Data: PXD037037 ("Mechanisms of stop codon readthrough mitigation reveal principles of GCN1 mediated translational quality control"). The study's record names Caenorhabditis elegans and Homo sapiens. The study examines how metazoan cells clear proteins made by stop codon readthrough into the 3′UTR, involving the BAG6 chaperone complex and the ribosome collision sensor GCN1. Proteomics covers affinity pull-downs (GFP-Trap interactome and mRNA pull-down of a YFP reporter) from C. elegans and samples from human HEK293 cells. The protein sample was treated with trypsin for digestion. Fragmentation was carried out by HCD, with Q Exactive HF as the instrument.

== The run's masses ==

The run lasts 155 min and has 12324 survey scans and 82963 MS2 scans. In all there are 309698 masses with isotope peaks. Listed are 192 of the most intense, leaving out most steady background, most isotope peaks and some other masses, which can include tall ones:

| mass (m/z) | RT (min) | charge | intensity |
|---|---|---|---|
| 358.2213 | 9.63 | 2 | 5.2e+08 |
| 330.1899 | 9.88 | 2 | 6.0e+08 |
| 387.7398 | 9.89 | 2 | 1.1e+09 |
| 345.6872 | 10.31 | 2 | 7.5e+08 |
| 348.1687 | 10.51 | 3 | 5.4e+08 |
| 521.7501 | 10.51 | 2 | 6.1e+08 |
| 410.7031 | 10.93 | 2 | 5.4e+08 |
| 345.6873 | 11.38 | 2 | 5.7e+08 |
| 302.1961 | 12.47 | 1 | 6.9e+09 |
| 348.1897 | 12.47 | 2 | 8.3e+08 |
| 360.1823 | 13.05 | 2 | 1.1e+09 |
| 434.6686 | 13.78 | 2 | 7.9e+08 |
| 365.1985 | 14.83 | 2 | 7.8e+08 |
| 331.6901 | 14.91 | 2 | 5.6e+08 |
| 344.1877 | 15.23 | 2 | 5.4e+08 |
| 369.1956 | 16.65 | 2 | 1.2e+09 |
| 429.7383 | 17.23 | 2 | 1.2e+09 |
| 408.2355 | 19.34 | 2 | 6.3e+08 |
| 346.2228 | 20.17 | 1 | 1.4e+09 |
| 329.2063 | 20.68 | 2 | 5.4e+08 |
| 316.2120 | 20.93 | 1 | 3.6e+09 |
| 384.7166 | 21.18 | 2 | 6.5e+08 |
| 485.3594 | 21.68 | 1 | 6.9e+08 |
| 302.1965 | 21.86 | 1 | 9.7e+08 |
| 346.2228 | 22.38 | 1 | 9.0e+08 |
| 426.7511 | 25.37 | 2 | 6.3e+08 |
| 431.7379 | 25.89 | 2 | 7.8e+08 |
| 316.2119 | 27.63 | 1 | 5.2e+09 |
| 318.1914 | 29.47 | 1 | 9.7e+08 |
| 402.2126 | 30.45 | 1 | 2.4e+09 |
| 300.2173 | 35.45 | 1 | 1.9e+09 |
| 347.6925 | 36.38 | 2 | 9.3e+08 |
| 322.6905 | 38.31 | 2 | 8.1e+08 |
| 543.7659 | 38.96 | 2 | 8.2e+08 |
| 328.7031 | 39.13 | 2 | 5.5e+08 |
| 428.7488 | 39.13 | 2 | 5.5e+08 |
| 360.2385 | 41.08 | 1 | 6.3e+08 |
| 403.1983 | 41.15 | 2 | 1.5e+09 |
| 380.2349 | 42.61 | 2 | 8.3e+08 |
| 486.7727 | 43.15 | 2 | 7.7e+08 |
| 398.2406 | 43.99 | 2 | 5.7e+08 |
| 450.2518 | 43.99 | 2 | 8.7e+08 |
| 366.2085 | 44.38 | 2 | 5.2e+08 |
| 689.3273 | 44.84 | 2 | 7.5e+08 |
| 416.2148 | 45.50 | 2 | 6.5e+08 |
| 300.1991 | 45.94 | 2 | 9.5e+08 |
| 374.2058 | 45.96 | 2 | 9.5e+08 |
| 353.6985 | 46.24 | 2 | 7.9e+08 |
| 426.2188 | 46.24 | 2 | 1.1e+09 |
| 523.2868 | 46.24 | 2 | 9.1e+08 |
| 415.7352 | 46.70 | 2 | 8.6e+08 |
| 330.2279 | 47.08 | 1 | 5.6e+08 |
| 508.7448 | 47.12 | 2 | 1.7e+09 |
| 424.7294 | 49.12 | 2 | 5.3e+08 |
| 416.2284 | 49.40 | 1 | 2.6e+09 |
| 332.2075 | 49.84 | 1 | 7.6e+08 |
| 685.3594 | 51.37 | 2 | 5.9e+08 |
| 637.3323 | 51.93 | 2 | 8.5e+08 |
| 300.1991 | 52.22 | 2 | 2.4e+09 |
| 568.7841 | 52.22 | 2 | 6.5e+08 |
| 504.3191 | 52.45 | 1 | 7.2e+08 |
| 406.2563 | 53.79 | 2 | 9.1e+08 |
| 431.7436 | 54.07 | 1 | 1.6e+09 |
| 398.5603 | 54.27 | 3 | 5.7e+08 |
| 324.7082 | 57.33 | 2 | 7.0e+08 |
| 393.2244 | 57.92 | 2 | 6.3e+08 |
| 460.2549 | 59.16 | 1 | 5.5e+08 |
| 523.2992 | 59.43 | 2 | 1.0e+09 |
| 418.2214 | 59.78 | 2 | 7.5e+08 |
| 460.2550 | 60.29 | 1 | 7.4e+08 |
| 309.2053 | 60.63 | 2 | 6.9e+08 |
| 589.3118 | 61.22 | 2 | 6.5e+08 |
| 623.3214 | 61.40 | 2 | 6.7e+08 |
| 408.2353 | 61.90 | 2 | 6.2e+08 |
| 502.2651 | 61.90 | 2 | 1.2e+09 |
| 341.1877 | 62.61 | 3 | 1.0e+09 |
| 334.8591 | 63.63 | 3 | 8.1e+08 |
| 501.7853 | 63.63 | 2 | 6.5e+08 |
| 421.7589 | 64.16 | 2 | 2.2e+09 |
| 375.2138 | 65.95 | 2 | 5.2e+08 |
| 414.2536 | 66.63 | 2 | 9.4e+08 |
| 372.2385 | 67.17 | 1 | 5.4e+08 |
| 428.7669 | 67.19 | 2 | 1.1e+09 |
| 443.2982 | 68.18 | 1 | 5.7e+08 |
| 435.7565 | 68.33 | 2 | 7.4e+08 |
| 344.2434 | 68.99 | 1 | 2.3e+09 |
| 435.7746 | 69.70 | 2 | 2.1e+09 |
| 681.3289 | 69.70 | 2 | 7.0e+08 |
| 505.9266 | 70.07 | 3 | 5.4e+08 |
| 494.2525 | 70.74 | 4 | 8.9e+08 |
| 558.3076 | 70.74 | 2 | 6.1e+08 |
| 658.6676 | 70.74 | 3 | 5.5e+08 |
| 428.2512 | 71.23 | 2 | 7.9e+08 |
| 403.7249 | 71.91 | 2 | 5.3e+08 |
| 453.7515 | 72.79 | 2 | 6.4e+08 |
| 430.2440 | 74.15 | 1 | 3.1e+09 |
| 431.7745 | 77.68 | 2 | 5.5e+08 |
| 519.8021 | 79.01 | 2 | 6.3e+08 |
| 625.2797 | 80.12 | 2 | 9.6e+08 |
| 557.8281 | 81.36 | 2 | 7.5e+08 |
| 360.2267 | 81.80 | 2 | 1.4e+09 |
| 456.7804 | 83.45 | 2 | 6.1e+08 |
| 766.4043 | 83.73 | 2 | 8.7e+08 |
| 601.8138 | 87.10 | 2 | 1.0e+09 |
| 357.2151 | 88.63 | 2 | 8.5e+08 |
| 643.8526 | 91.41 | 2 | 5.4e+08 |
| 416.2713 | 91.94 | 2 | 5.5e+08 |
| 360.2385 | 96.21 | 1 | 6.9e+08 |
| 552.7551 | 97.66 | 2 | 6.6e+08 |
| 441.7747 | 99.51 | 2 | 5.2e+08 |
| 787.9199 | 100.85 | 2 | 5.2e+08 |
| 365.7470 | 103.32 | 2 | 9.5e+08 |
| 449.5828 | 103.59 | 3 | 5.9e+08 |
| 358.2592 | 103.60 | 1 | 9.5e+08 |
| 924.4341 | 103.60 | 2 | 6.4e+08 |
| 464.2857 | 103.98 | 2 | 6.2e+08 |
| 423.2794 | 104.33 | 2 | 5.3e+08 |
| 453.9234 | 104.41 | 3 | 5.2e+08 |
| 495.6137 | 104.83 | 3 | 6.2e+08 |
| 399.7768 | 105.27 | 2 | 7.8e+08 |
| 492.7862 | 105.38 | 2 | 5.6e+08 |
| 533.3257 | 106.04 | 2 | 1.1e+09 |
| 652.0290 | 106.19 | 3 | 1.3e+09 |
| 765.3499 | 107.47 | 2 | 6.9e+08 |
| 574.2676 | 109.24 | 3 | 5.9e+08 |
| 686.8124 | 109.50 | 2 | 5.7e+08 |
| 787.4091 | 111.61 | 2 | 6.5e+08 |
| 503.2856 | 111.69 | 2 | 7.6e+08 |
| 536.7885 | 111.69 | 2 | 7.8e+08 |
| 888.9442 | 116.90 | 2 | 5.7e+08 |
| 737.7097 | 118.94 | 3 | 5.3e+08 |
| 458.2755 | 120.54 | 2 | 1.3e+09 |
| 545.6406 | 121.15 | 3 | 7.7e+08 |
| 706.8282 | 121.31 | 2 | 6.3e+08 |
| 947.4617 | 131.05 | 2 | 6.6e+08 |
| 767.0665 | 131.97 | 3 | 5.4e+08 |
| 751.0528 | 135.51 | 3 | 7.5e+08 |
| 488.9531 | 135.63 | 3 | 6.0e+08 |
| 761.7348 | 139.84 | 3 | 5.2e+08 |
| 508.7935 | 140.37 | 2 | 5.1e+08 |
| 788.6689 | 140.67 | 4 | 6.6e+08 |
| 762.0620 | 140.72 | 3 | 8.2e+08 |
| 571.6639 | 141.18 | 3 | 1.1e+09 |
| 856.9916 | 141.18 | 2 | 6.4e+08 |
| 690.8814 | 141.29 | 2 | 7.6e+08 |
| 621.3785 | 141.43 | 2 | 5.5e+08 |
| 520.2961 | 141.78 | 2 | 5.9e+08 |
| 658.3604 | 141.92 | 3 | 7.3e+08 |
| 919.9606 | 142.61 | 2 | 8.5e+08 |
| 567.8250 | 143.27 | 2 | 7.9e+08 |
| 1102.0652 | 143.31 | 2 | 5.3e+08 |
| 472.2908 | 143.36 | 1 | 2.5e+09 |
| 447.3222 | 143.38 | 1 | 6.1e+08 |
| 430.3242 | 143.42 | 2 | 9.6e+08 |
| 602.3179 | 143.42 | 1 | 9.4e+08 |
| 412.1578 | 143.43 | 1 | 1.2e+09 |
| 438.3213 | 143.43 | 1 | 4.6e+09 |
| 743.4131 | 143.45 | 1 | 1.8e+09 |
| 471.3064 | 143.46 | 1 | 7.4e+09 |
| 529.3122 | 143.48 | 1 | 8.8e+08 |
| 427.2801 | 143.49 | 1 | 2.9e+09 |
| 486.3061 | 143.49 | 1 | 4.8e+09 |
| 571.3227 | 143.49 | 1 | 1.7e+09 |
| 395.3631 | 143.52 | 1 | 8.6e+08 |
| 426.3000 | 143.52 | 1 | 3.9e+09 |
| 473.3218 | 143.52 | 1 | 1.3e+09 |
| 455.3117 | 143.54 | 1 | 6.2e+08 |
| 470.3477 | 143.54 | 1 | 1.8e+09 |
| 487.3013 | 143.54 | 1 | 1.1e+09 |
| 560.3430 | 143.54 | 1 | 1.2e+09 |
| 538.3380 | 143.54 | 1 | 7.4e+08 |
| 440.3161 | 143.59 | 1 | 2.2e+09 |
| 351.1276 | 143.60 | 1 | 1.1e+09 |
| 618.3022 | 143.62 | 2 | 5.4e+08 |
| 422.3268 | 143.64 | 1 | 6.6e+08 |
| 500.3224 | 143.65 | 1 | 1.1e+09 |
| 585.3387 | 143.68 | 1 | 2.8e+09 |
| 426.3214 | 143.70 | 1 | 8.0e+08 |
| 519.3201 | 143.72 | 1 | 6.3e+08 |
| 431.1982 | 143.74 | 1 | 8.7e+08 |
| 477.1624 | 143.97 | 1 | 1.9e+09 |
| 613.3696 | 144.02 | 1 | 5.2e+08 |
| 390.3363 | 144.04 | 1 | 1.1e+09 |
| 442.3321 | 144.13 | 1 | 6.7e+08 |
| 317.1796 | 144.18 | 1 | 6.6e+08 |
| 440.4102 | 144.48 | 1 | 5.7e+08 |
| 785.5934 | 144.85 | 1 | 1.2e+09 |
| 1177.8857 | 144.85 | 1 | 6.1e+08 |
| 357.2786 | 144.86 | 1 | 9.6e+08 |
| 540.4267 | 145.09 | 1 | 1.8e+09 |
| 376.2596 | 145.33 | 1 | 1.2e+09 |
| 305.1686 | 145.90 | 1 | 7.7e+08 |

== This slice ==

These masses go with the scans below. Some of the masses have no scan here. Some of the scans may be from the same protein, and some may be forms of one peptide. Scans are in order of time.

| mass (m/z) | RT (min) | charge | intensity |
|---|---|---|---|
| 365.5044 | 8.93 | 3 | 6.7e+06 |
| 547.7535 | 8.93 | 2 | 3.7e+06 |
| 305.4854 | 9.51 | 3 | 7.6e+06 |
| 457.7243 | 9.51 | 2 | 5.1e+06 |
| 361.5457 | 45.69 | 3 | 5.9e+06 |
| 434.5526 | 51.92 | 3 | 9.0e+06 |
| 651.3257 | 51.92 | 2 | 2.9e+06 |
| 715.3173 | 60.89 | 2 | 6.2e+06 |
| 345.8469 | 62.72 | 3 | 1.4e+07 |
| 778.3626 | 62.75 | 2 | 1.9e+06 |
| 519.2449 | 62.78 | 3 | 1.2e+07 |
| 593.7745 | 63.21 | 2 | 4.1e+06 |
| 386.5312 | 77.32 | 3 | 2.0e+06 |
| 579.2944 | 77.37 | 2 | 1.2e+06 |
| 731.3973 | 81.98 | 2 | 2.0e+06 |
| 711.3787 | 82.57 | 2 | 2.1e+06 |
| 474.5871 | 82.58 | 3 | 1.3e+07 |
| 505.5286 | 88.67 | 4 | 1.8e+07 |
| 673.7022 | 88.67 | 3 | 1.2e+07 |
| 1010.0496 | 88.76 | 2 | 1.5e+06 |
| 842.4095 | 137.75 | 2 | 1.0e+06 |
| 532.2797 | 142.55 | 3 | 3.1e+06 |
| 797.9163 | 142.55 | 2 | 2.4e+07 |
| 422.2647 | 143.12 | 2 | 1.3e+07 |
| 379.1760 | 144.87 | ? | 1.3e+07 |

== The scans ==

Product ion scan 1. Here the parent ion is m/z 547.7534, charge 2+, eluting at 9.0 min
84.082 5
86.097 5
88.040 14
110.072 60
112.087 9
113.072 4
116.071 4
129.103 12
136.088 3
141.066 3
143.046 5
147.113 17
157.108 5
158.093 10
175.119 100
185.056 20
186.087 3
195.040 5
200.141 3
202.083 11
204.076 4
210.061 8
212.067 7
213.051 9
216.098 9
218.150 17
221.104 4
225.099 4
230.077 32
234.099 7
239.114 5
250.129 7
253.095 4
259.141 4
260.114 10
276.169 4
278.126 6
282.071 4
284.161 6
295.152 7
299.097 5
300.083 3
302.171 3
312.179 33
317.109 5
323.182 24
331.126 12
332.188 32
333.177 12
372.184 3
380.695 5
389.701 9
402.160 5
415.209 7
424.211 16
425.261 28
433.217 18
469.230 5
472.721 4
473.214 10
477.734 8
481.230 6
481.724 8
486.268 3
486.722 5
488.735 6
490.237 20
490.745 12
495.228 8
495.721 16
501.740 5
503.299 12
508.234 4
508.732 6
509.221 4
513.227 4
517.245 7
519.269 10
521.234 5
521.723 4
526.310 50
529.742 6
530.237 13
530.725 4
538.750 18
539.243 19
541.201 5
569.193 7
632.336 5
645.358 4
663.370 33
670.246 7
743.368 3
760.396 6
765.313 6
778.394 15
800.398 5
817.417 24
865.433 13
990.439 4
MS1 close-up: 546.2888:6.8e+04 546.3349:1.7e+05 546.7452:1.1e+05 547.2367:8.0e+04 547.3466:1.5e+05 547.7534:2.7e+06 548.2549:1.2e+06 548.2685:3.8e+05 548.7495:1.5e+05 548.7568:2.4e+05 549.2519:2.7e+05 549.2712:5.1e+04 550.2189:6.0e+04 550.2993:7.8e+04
Proposed sequence: DNSDHTIHR
Reliability: near certain, 99%
Not ruled out: none found
Source protein: Probable histone-binding protein lin-53 (lin-53, P90916)
Annotated peaks: 175.12 y1 | 312.18 y2 | 425.26 y3 | 526.31 y4 | 663.37 y5 | 332.19 y5++ | 778.39 y6 | 389.70 y6++ | 865.43 y7 | 433.22 y7++ | 490.24 y8++ | 230.08 b2 | 317.11 b3 | 569.19 b5 | 670.25 b6 | 157.11 y1-H2O | 158.09 y1-NH3 | 295.15 y2-NH3 | 645.36 y5-H2O | 323.18 y5-H2O++ | 380.70 y6-H2O++ | 424.21 y7-H2O++ | 481.23 y8-H2O++ | 481.72 y8-NH3++ | 212.07 b2-H2O | 213.05 b2-NH3 | 299.10 b3-H2O | 300.08 b3-NH3 | 765.31 b7-H2O | 88.04 a1 | 202.08 a2 | 541.20 a5 | 538.75 precursor-H2O++ | 539.24 precursor-NH3++ | 221.10 int. HT-H2O | 225.10 int. DH-CO | 239.11 int. HT | 253.10 int. DH | 86.10 L/I immonium | 110.07 H immonium | 112.09 R-NH3 immonium

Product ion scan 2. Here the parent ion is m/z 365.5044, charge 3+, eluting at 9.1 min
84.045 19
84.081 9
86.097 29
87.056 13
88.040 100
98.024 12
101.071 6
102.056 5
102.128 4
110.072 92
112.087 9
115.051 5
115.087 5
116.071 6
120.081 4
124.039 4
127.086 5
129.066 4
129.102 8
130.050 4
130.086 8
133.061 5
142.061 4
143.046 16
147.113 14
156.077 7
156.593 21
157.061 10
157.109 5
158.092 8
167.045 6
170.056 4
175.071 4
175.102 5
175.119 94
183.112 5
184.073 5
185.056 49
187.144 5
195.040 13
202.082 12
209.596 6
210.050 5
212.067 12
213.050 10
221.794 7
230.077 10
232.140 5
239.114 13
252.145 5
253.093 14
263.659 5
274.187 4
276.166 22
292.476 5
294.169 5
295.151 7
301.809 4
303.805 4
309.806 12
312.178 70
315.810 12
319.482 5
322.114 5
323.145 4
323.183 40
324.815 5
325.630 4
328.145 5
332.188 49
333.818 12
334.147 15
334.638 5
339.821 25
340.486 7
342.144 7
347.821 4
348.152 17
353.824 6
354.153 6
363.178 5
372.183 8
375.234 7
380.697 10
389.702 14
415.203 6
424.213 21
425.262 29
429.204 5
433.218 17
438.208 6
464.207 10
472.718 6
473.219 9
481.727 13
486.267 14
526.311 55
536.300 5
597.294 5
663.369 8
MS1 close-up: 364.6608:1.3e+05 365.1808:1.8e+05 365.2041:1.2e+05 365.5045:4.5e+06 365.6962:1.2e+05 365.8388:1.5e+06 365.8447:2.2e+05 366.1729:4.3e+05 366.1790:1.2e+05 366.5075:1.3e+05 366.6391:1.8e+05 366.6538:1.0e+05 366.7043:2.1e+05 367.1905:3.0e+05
The same neutral mass as scan 1, at another charge and at about the same time. Shared peaks include that scan's y1, y2, y3, y4, y5, y5++, y6++ and y7++.
Proposed sequence: DNSDHTIHR
Reliability: near certain, 99%
Not ruled out: none found
Source protein: Probable histone-binding protein lin-53 (lin-53, P90916)
Annotated peaks: 175.12 y1 | 312.18 y2 | 156.59 y2++ | 425.26 y3 | 526.31 y4 | 263.66 y4++ | 663.37 y5 | 332.19 y5++ | 389.70 y6++ | 433.22 y7++ | 230.08 b2 | 157.11 y1-H2O | 158.09 y1-NH3 | 294.17 y2-H2O | 295.15 y2-NH3 | 323.18 y5-H2O++ | 380.70 y6-H2O++ | 424.21 y7-H2O++ | 481.73 y8-NH3++ | 212.07 b2-H2O | 213.05 b2-NH3 | 88.04 a1 | 202.08 a2 | 239.11 int. HT | 253.09 int. DH | 86.10 L/I immonium | 87.06 N immonium | 110.07 H immonium | 112.09 R-NH3 immonium

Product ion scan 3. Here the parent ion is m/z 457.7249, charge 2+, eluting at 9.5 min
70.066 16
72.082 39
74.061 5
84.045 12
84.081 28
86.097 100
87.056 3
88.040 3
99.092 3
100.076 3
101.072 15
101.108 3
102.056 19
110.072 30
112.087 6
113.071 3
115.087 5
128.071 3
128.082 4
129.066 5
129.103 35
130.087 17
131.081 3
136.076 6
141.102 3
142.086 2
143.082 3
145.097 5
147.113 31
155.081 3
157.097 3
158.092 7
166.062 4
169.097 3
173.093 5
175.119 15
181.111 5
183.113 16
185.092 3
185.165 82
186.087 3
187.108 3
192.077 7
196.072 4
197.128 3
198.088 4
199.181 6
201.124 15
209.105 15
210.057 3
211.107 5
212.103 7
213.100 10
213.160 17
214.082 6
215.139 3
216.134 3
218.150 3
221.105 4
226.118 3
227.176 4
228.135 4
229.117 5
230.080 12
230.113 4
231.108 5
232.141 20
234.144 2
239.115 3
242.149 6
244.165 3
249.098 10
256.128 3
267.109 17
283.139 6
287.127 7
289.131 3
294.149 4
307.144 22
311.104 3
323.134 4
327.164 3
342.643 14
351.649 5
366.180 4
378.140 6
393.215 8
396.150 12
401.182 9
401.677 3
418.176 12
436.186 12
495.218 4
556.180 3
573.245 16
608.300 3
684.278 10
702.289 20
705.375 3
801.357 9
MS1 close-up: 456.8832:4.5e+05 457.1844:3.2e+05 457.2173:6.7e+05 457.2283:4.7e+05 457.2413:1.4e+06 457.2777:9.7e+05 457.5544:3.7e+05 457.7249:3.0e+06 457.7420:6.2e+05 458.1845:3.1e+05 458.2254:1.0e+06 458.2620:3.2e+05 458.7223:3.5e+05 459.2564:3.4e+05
Proposed sequence: LVEHEC(+57.02)K
Reliability: near certain, 99%
Not ruled out: none found
Source protein: Pre-mRNA-splicing factor SPF27 (bcas-2, Q22417)
Annotated peaks: 147.11 y1 | 307.14 y2 | 436.19 y3 | 573.25 y4 | 287.13 y4++ | 702.29 y5 | 351.65 y5++ | 801.36 y6 | 401.18 y6++ | 213.16 b2 | 608.30 b5 | 129.10 y1-H2O | 130.09 y1-NH3 | 289.13 y2-H2O | 418.18 y3-H2O | 684.28 y5-H2O | 342.64 y5-H2O++ | 185.17 a2 | 201.12 int. VE-CO | 211.11 int. VE-H2O | 229.12 int. VE | 239.12 int. EH-CO | 249.10 int. EH-H2O | 267.11 int. EH | 366.18 int. VEH | 378.14 int. EHE-H2O | 396.15 int. EHE | 495.22 int. VEHE | 556.18 int. EHEC(+57.02) | 72.08 V immonium | 84.05 E-H2O immonium | 84.08 K-NH3 immonium | 86.10 L/I immonium | 101.11 K immonium | 102.06 E immonium | 110.07 H immonium

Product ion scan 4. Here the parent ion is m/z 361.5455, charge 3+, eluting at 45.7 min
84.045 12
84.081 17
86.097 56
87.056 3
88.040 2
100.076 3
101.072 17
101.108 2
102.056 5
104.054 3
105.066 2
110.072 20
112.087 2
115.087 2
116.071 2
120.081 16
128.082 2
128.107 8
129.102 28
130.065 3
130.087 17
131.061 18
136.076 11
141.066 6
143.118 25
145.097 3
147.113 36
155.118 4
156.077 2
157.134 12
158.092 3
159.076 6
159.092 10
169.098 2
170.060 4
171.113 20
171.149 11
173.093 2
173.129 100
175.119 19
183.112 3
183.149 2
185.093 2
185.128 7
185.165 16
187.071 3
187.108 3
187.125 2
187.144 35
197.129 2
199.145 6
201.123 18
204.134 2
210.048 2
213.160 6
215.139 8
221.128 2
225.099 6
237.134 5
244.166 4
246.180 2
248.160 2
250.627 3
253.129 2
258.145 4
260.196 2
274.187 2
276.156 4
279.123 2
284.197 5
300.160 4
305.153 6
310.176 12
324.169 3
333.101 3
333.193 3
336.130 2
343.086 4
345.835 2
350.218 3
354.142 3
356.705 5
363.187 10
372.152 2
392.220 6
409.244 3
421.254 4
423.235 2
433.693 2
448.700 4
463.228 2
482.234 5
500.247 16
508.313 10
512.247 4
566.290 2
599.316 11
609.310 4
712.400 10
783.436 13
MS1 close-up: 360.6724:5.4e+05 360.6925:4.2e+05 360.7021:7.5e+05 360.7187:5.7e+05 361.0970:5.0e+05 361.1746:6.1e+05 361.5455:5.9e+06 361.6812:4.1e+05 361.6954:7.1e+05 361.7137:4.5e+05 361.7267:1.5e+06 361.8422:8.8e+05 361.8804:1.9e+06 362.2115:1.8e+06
Proposed sequence: TVVALVHSEK
Reliability: near certain, 99%
Not ruled out: none found
Source protein: Glycolipid transfer protein domain-containing protein (tag-296, A0A3P6NP42)
Annotated peaks: 147.11 y1 | 276.16 y2 | 363.19 y3 | 500.25 y4 | 250.63 y4++ | 599.32 y5 | 300.16 y5++ | 712.40 y6 | 356.71 y6++ | 783.44 y7 | 392.22 y7++ | 201.12 b2 | 129.10 y1-H2O | 130.09 y1-NH3 | 258.15 y2-H2O | 173.09 y3-H2O++ | 482.23 y4-H2O | 183.11 b2-H2O | 173.13 a2 | 143.12 int. VA-CO | 157.13 int. AL-CO | 171.11 int. VA | 171.15 int. VV-CO | 185.13 int. AL | 185.17 int. LV-CO | 199.15 int. VV | 213.16 int. LV | 225.10 int. HS | 237.13 int. VH | 284.20 int. VAL | 324.17 int. VHS | 336.13 int. HSE-H2O | 350.22 int. LVH | 354.14 int. HSE | 421.25 int. ALVH | 84.05 E-H2O immonium | 84.08 K-NH3 immonium | 86.10 L/I immonium | 101.11 K immonium | 102.06 E immonium | 110.07 H immonium

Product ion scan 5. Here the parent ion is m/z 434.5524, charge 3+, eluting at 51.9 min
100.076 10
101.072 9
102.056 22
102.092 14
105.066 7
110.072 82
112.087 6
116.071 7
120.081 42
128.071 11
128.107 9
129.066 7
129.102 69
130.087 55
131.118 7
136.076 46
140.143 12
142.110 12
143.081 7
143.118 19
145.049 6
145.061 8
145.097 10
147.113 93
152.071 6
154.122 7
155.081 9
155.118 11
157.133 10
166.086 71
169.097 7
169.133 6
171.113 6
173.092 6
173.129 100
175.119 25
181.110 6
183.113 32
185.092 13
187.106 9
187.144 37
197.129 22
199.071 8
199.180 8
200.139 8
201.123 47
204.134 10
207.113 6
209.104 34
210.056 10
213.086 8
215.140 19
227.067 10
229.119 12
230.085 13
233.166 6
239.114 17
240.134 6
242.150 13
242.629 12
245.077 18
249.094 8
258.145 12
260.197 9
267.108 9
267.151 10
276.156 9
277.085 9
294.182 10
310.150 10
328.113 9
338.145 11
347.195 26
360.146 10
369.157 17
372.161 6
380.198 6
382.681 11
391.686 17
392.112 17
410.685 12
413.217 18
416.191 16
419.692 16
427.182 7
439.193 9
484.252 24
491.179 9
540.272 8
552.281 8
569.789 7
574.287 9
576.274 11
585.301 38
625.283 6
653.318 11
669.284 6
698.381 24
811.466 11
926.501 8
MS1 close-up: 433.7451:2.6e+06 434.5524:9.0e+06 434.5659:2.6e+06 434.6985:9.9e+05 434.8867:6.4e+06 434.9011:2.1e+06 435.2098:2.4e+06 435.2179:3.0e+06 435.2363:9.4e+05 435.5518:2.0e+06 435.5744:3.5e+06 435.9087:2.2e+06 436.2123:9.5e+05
Proposed sequence: VM(+15.99)EDLLTHAEK
Reliability: near certain, 99%
Not ruled out: none found
Source protein: Pre-mRNA-splicing factor SPF27 (bcas-2, Q22417)
Annotated peaks: 147.11 y1 | 276.16 y2 | 347.20 y3 | 484.25 y4 | 242.63 y4++ | 585.30 y5 | 698.38 y6 | 811.47 y7 | 926.50 y8 | 491.18 b4 | 129.10 y1-H2O | 130.09 y1-NH3 | 258.15 y2-H2O | 183.11 b2-CH4SO | 427.18 b4-CH4SO | 413.22 precursor-CH4SO+++ | 310.15 int. THA | 338.15 int. HAE | 392.11 int. M(+15.99)ED | 439.19 int. THAE | 102.06 E immonium | 110.07 H immonium

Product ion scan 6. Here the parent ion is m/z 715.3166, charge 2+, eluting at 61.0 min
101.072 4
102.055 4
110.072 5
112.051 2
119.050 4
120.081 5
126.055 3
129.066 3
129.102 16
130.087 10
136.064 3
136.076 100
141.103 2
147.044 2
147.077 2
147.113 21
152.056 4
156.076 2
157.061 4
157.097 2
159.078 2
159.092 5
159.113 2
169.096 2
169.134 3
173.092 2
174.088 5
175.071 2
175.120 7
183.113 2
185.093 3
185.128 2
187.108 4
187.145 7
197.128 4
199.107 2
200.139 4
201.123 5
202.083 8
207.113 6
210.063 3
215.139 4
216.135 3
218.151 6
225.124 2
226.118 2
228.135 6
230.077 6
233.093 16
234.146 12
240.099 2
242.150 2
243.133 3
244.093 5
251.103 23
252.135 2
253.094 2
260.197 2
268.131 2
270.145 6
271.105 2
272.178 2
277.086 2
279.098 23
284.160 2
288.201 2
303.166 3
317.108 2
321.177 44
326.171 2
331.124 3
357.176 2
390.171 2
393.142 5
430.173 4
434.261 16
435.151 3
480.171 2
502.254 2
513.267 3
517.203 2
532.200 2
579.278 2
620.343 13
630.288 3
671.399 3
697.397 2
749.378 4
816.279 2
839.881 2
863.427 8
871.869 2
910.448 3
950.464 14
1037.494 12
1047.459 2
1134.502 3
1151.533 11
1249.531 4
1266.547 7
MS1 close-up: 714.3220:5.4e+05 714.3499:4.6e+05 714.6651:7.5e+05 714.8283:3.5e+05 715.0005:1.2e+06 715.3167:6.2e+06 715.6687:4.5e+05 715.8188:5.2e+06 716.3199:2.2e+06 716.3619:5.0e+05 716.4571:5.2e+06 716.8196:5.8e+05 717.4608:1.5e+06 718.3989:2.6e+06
Proposed sequence: YDNSSNEWISSK
Reliability: near certain, 99%
Not ruled out: none found
Source protein: Protein SEC13 homolog (npp-20, Q9N4A7)
Annotated peaks: 147.11 y1 | 234.15 y2 | 321.18 y3 | 434.26 y4 | 620.34 y5 | 749.38 y6 | 863.43 y7 | 950.46 y8 | 1037.49 y9 | 1151.53 y10 | 1266.55 y11 | 279.10 b2 | 393.14 b3 | 480.17 b4 | 129.10 y1-H2O | 130.09 y1-NH3 | 216.14 y2-H2O | 303.17 y3-H2O | 1134.50 y10-NH3 | 1249.53 y11-NH3 | 251.10 a2 | 147.08 int. SS-CO | 157.06 int. SS-H2O | 174.09 int. NS-CO | 175.07 int. SS | 183.11 int. IS-H2O | 201.12 int. IS | 202.08 int. NS | 230.08 int. DN | 244.09 int. NE | 317.11 int. DNS | 331.12 int. SNE | 430.17 int. NEW | 517.20 int. SNEW | 102.06 E immonium | 136.08 Y immonium | 159.09 W immonium

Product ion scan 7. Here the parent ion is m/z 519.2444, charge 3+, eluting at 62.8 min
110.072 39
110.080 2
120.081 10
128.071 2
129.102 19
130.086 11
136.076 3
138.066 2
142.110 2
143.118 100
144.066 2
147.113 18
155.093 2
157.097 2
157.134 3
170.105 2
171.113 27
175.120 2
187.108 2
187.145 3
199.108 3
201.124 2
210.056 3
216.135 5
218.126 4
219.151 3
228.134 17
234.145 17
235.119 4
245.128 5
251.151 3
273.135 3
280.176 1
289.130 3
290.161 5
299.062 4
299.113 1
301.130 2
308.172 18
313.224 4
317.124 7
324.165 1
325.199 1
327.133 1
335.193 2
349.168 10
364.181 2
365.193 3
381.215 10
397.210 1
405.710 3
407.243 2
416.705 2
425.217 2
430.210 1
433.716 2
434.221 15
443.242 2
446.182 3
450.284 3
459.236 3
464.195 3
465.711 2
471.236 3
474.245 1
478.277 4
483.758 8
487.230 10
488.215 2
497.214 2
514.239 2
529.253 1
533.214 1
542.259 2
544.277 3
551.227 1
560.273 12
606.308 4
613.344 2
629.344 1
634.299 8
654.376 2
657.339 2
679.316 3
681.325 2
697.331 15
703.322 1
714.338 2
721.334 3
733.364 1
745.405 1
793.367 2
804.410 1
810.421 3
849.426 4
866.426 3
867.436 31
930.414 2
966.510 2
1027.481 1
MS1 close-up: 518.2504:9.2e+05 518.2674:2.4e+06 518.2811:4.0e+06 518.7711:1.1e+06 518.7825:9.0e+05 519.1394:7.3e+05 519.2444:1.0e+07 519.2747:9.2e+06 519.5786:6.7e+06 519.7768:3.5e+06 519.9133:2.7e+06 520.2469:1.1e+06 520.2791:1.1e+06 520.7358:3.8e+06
Proposed sequence: HPFFPHDDIDTSK
Reliability: near certain, 99%
Not ruled out: none found
Source protein: NADP-dependent oxidoreductase domain-containing protein (exc-15, Q22352)
Annotated peaks: 147.11 y1 | 234.15 y2 | 335.19 y3 | 930.41 y8 | 465.71 y8++ | 514.24 y9++ | 235.12 b2 | 529.25 b4 | 497.21 b8++ | 129.10 y1-H2O | 130.09 y1-NH3 | 216.14 y2-H2O | 364.18 b3-H2O | 110.07 H immonium | 120.08 F immonium

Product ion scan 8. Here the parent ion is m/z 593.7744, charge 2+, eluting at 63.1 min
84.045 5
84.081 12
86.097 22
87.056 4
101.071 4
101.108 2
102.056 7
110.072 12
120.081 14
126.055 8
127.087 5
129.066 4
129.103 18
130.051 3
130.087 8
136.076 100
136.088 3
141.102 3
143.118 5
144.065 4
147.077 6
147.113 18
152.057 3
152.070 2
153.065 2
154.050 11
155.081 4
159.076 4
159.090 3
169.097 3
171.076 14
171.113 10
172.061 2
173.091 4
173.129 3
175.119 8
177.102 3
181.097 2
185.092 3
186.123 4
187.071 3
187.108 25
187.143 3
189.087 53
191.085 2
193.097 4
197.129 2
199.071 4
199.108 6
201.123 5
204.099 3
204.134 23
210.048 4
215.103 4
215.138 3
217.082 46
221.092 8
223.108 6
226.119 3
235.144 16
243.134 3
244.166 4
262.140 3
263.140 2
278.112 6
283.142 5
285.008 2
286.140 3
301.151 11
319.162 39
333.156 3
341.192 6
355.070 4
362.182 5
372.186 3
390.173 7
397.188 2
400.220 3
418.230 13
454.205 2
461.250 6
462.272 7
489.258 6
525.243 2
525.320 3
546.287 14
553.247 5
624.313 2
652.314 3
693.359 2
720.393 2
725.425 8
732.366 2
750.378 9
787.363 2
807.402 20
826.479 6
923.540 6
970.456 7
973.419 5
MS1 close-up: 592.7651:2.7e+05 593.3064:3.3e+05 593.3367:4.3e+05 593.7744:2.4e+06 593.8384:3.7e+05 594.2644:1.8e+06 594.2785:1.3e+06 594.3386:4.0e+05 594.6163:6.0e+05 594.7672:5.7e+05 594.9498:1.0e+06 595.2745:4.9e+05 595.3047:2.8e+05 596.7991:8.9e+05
Proposed sequence: SEYGGFGAVN(+0.98)GK
Reliability: near certain, 99%
Not ruled out: none found
Source protein: Probable histone-binding protein lin-53 (lin-53, P90916)
Annotated peaks: 147.11 y1 | 204.13 y2 | 319.16 y3 | 418.23 y4 | 546.29 y6 | 693.36 y7 | 750.38 y8 | 807.40 y9 | 970.46 y10 | 217.08 b2 | 129.10 y1-H2O | 130.09 y1-NH3 | 186.12 y2-H2O | 187.11 y2-NH3 | 301.15 y3-H2O | 400.22 y4-H2O | 199.07 b2-H2O | 189.09 a2 | 101.07 int. GA-CO | 129.07 int. GA | 143.12 int. AV-CO | 171.11 int. AV | 193.10 int. YG-CO | 215.10 int. VN(+0.98) | 221.09 int. YG | 278.11 int. YGG | 286.14 int. AVN(+0.98) | 333.16 int. GFGA | 84.05 E-H2O immonium | 84.08 K-NH3 immonium | 101.11 K immonium | 102.06 E immonium | 120.08 F immonium | 136.08 Y immonium

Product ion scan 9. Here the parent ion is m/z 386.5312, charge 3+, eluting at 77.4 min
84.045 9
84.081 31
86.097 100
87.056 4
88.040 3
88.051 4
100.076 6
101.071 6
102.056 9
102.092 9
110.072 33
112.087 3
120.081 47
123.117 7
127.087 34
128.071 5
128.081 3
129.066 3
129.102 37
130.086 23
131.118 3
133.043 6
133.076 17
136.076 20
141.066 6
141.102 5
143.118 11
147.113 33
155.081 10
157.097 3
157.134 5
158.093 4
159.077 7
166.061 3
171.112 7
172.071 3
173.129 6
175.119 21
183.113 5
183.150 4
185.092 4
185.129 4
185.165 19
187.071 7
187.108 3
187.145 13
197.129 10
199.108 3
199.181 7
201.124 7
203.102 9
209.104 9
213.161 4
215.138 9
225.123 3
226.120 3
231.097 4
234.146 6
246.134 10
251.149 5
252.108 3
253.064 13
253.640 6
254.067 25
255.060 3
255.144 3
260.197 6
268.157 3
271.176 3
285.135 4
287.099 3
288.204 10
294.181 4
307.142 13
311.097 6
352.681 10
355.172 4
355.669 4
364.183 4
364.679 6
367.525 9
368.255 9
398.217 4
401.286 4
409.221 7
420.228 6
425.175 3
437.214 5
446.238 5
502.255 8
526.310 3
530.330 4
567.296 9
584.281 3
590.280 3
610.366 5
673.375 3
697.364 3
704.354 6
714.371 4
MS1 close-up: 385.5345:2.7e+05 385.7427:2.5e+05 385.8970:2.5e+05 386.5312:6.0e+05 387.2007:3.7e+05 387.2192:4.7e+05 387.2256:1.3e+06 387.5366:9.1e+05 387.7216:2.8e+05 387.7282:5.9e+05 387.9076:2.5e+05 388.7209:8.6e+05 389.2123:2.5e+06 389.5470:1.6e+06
Proposed sequence: GPGELHFLC(+57.02)K
Reliability: near certain, 99%
Not ruled out: none found
Source protein: Chromobox protein homolog hpl-2 (hpl-2, G5EDE2)
Annotated peaks: 147.11 y1 | 307.14 y2 | 420.23 y3 | 567.30 y4 | 704.35 y5 | 352.68 y5++ | 409.22 y6++ | 502.26 y8++ | 367.53 y9+++ | 155.08 b2 | 129.10 y1-H2O | 130.09 y1-NH3 | 127.09 a2 | 398.22 int. LHF | 437.21 int. GELH | 84.05 E-H2O immonium | 84.08 K-NH3 immonium | 86.10 L/I immonium | 102.06 E immonium | 110.07 H immonium | 120.08 F immonium | 133.04 C(cam) immonium

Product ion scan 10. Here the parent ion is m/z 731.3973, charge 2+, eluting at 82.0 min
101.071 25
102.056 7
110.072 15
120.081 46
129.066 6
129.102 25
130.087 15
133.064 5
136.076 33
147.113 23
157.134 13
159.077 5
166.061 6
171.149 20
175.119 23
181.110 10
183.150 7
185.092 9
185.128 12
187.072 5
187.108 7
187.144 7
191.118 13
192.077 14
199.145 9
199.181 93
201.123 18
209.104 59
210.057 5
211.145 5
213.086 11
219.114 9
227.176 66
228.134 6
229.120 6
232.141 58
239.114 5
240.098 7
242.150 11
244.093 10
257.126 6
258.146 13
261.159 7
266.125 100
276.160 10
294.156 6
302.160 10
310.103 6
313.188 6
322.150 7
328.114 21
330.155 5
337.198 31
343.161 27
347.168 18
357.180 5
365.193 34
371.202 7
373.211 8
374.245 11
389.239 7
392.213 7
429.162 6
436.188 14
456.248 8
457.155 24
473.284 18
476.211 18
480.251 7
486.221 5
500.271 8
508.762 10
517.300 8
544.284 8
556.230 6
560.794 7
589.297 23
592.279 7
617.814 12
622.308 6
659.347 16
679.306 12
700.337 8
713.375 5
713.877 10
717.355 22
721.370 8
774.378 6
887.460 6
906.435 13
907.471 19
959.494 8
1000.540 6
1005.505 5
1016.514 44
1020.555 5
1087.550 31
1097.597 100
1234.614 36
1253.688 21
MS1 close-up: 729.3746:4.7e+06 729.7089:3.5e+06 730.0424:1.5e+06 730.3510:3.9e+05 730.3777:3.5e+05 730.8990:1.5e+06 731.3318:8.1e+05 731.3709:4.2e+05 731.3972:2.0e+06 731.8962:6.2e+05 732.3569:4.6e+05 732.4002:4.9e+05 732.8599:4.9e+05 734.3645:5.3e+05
Proposed sequence: AHGVPIIDADQVAR
Reliability: near certain, 99%
Not ruled out: none found
Source protein: Uncharacterized protein T05G5.5 (T05G5.5, P34558)
Annotated peaks: 175.12 y1 | 473.28 y4 | 659.35 y6 | 774.38 y7 | 887.46 y8 | 1000.54 y9 | 1097.60 y10 | 1253.69 y12 | 209.10 b2 | 266.13 b3 | 365.19 b4 | 181.11 a2 | 337.20 a4 | 294.16 int. HGV | 343.16 int. DQV | 101.07 Q immonium | 110.07 H immonium

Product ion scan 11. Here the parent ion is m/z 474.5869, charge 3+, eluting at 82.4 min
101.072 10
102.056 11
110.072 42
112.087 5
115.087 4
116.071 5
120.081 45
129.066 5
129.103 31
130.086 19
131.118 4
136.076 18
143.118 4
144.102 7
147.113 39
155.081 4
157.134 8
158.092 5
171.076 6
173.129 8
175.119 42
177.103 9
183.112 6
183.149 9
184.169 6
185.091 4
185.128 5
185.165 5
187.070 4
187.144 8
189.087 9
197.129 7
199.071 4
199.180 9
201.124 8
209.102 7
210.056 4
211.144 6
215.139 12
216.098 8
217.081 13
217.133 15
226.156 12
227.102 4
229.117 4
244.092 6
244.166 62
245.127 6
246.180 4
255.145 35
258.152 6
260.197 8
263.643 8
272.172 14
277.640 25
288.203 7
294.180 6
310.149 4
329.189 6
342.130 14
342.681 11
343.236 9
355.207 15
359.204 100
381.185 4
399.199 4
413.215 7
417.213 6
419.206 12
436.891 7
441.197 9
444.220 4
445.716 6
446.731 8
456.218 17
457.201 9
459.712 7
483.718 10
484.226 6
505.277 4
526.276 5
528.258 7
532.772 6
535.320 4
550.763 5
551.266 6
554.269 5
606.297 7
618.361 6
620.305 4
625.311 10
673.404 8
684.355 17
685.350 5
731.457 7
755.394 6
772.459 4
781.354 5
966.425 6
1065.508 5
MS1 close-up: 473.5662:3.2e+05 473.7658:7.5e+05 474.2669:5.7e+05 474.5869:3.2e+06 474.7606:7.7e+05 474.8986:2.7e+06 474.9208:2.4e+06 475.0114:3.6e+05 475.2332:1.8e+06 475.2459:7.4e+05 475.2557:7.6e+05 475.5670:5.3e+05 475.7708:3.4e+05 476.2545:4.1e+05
Proposed sequence: LPFTAHAPEDVPK
Reliability: near certain, 99%
Not ruled out: none found
Source protein: NADP-dependent oxidoreductase domain-containing protein (exc-15, Q22352)
Annotated peaks: 147.11 y1 | 244.17 y2 | 343.24 y3 | 684.36 y6 | 342.68 y6++ | 755.39 y7 | 446.73 y8++ | 532.77 y10++ | 436.89 y12+++ | 211.14 b2 | 129.10 y1-H2O | 130.09 y1-NH3 | 226.16 y2-H2O | 183.15 a2 | 310.15 int. TAH | 342.13 int. PED | 381.19 int. TAHA | 417.21 int. PFTA | 441.20 int. PEDV | 554.27 int. PFTAH | 625.31 int. PFTAHA | 102.06 E immonium | 110.07 H immonium | 120.08 F immonium

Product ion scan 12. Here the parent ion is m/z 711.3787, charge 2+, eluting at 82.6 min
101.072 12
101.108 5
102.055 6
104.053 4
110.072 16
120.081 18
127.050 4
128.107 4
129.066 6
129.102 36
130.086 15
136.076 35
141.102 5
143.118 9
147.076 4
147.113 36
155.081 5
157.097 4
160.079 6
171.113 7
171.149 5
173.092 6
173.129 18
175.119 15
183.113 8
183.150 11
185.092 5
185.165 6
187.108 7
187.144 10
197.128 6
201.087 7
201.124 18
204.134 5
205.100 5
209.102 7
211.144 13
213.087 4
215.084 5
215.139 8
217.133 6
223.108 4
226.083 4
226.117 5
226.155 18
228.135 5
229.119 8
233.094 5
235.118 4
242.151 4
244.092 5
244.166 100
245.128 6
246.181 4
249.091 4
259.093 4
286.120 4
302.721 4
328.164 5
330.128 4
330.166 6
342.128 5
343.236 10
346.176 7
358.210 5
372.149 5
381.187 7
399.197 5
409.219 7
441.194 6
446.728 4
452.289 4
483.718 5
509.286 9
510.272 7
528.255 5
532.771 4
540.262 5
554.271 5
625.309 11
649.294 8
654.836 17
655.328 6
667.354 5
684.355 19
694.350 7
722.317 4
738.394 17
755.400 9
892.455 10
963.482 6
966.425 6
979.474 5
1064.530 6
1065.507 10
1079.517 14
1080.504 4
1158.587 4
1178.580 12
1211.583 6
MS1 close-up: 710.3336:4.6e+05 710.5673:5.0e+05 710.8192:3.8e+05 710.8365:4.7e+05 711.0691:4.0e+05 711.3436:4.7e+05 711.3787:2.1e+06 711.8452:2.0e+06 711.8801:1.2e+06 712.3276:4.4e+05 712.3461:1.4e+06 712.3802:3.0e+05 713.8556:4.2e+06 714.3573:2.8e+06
Same neutral mass as scan 11, in a different charge state and at about the same time. Shared peaks include that scan's b2, y1, y2, y3, y6, y7, y8++ and y10++.
Proposed sequence: LPFTAHAPEDVPK
Reliability: near certain, 99%
Not ruled out: none found
Source protein: NADP-dependent oxidoreductase domain-containing protein (exc-15, Q22352)
Annotated peaks: 147.11 y1 | 244.17 y2 | 343.24 y3 | 684.36 y6 | 755.40 y7 | 892.46 y8 | 446.73 y8++ | 963.48 y9 | 1064.53 y10 | 532.77 y10++ | 1211.58 y11 | 654.84 y12++ | 211.14 b2 | 358.21 b3 | 667.35 b6 | 738.39 b7 | 1079.52 b10 | 540.26 b10++ | 1178.58 b11 | 129.10 y1-H2O | 130.09 y1-NH3 | 226.16 y2-H2O | 409.22 b8-H2O++ | 183.15 a2 | 155.08 int. TA-H2O | 173.09 int. TA | 197.13 int. VP | 209.10 int. AH | 217.13 int. PF-CO | 245.13 int. PF | 328.16 int. PFT-H2O | 342.13 int. PED | 346.18 int. PFT | 381.19 int. TAHA | 554.27 int. PFTAH | 625.31 int. PFTAHA | 101.11 K immonium | 102.06 E immonium | 110.07 H immonium | 120.08 F immonium

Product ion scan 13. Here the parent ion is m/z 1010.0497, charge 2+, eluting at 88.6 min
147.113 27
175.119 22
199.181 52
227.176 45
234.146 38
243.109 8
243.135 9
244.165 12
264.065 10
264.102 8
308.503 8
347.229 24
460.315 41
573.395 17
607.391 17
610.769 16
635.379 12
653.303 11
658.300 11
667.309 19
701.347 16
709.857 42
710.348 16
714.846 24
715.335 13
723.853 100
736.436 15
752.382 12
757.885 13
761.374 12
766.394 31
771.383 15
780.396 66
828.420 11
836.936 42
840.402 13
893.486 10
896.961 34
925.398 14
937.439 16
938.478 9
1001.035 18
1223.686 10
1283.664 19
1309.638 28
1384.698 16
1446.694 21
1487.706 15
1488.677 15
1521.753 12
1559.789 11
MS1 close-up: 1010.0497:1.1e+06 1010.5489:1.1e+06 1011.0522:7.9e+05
Proposed sequence: LILGTHTSDEQNHLLISK
Reliability: near certain, 99%
Not ruled out: none found
Source protein: Probable histone-binding protein lin-53 (lin-53, P90916)
Annotated peaks: 147.11 y1 | 234.15 y2 | 347.23 y3 | 460.32 y4 | 573.40 y5 | 1283.66 y11 | 1384.70 y12 | 1521.75 y13 | 761.37 y13++ | 896.96 y16++ | 227.18 b2 | 635.38 b6 | 736.44 b7 | 938.48 b9 | 1309.64 b12 | 1446.69 b13 | 723.85 b13++ | 1559.79 b14 | 780.40 b14++ | 836.94 b15++ | 893.49 b16++ | 752.38 y13-H2O++ | 714.85 b13-H2O++ | 715.34 b13-NH3++ | 771.38 b14-H2O++ | 828.42 b15-NH3++ | 199.18 a2 | 607.39 a6 | 1001.04 precursor-H2O++ | 243.11 int. QN

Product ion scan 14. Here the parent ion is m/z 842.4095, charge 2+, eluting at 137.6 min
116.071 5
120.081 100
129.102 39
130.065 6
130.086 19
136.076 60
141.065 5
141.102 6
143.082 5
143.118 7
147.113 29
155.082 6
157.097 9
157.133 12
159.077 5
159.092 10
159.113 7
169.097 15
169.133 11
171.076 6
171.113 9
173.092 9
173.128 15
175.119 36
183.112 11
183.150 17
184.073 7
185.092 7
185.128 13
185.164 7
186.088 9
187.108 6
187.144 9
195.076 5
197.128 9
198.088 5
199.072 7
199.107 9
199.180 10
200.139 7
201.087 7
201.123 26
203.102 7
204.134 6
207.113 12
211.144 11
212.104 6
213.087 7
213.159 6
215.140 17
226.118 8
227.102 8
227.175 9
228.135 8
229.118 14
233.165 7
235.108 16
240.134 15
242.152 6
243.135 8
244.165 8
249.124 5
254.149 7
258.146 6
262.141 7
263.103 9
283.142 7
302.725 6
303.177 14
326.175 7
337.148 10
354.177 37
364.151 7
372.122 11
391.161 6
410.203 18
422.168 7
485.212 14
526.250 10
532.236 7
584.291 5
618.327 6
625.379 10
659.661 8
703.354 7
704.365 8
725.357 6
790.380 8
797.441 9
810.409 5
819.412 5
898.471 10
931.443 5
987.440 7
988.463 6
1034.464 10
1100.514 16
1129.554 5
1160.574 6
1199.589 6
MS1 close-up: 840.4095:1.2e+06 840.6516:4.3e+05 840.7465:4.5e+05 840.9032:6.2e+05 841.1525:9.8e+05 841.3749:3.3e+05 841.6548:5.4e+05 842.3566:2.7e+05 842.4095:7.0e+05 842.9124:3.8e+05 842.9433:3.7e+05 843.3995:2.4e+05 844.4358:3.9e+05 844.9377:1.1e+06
Proposed sequence: unassigned

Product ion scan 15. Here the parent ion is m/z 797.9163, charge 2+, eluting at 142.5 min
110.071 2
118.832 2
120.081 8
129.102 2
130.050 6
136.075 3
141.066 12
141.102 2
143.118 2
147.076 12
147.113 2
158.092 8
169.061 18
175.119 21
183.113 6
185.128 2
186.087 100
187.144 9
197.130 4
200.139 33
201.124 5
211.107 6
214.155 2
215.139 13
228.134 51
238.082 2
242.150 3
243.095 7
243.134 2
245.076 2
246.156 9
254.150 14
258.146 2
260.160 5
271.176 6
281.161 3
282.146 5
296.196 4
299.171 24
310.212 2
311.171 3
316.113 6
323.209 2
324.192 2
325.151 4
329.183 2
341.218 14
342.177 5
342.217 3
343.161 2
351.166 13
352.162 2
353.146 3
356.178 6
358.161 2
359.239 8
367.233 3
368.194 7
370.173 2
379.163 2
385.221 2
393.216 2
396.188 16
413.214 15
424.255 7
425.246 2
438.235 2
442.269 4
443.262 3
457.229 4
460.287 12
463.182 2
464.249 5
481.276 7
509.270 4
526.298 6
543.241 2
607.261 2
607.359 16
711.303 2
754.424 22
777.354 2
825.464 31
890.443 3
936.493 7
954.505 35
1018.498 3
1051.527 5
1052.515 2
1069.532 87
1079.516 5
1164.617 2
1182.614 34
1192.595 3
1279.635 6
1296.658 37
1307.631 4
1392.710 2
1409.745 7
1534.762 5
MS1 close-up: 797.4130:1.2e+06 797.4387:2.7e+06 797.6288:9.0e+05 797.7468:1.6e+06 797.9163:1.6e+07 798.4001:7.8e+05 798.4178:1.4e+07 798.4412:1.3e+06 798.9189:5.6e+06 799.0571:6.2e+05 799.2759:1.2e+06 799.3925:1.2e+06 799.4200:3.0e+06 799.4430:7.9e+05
Proposed sequence: ANLNIDEAFFTLAR
Reliability: near certain, 99%
Not ruled out: none found
Source protein: Rab8 (rab-8, G5EFC1)
Annotated peaks: 175.12 y1 | 246.16 y2 | 359.24 y3 | 460.29 y4 | 607.36 y5 | 754.42 y6 | 825.46 y7 | 954.51 y8 | 1069.53 y9 | 1182.61 y10 | 1296.66 y11 | 1409.75 y12 | 186.09 b2 | 299.17 b3 | 413.21 b4 | 526.30 b5 | 342.22 y3-NH3 | 443.26 y4-NH3 | 936.49 y8-H2O | 1051.53 y9-H2O | 1279.64 y11-NH3 | 1392.71 y12-NH3 | 169.06 b2-NH3 | 281.16 b3-H2O | 282.15 b3-NH3 | 396.19 b4-NH3 | 509.27 b5-NH3 | 158.09 a2 | 271.18 a3 | 385.22 a4 | 185.13 int. LA | 187.14 int. TL-CO | 197.13 int. TL-H2O | 200.14 int. NL-CO | 215.14 int. TL | 228.13 int. NL | 245.08 int. DE | 316.11 int. DEA | 341.22 int. LNI | 342.18 int. NLN | 343.16 int. NID | 358.16 int. IDE | 463.18 int. DEAF | 120.08 F immonium

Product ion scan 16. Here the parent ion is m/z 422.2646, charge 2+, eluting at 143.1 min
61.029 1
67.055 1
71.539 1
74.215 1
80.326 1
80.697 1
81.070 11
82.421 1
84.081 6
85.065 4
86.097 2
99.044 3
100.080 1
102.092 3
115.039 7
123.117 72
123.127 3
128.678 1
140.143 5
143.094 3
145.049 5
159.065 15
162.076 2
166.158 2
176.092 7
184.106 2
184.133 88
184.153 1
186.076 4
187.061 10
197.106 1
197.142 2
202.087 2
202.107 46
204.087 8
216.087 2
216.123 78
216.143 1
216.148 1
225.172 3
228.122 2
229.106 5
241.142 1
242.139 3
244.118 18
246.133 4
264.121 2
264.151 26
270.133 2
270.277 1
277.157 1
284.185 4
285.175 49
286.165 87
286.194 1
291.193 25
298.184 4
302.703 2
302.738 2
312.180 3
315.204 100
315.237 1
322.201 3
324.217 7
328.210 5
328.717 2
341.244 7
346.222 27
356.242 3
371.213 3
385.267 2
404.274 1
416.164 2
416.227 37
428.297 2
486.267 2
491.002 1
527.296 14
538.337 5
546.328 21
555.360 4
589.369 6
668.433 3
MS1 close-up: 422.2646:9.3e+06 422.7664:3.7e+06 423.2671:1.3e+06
Proposed sequence: no peptide assigned

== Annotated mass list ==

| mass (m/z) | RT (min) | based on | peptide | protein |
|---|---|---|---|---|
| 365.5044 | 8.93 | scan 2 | DNSDHTIHR | lin-53 |
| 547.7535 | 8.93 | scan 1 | DNSDHTIHR | lin-53 |
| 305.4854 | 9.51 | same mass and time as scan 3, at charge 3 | LVEHEC(+57.02)K | bcas-2 |
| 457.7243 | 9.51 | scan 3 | LVEHEC(+57.02)K | bcas-2 |
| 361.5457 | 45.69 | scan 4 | TVVALVHSEK | tag-296 |
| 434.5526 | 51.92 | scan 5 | VM(+15.99)EDLLTHAEK | bcas-2 |
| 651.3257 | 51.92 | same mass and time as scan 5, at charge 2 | VM(+15.99)EDLLTHAEK | bcas-2 |
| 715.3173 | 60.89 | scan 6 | YDNSSNEWISSK | npp-20 |
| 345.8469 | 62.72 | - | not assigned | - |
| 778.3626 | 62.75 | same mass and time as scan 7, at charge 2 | HPFFPHDDIDTSK | exc-15 |
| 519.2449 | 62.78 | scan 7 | HPFFPHDDIDTSK | exc-15 |
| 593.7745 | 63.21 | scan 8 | SEYGGFGAVN(+0.98)GK | lin-53 |
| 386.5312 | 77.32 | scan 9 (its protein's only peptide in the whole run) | GPGELHFLC(+57.02)K | hpl-2 (rests on one peptide) |
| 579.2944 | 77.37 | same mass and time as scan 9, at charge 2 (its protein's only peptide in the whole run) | GPGELHFLC(+57.02)K | hpl-2 (rests on one peptide) |
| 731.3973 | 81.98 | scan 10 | AHGVPIIDADQVAR | T05G5.5 |
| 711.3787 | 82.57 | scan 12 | LPFTAHAPEDVPK | exc-15 |
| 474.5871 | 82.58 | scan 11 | LPFTAHAPEDVPK | exc-15 |
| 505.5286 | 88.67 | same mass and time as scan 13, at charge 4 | LILGTHTSDEQNHLLISK | lin-53 |
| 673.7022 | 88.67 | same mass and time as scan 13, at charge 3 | LILGTHTSDEQNHLLISK | lin-53 |
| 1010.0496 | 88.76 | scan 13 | LILGTHTSDEQNHLLISK | lin-53 |
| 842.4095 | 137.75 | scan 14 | not assigned | - |
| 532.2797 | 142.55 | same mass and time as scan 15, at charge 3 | ANLNIDEAFFTLAR | rab-8 |
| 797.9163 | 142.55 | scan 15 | ANLNIDEAFFTLAR | rab-8 |
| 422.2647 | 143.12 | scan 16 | not assigned | - |
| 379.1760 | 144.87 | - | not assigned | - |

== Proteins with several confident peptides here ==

- Scans 1, 2, 8 and 13: 3 peptides of Probable histone-binding protein lin-53 (lin-53, P90916). These scans cover residues 53-79 and 99-110 of its 417 residues.
- Scans 3 and 5: 2 peptides of Pre-mRNA-splicing factor SPF27 (bcas-2, Q22417). These scans cover residues 45-51 and 151-161 of its 238 residues.
- Scans 7, 11 and 12: 2 peptides of NADP-dependent oxidoreductase domain-containing protein (exc-15, Q22352). These scans cover residues 81-93 and 312-324 of its 333 residues.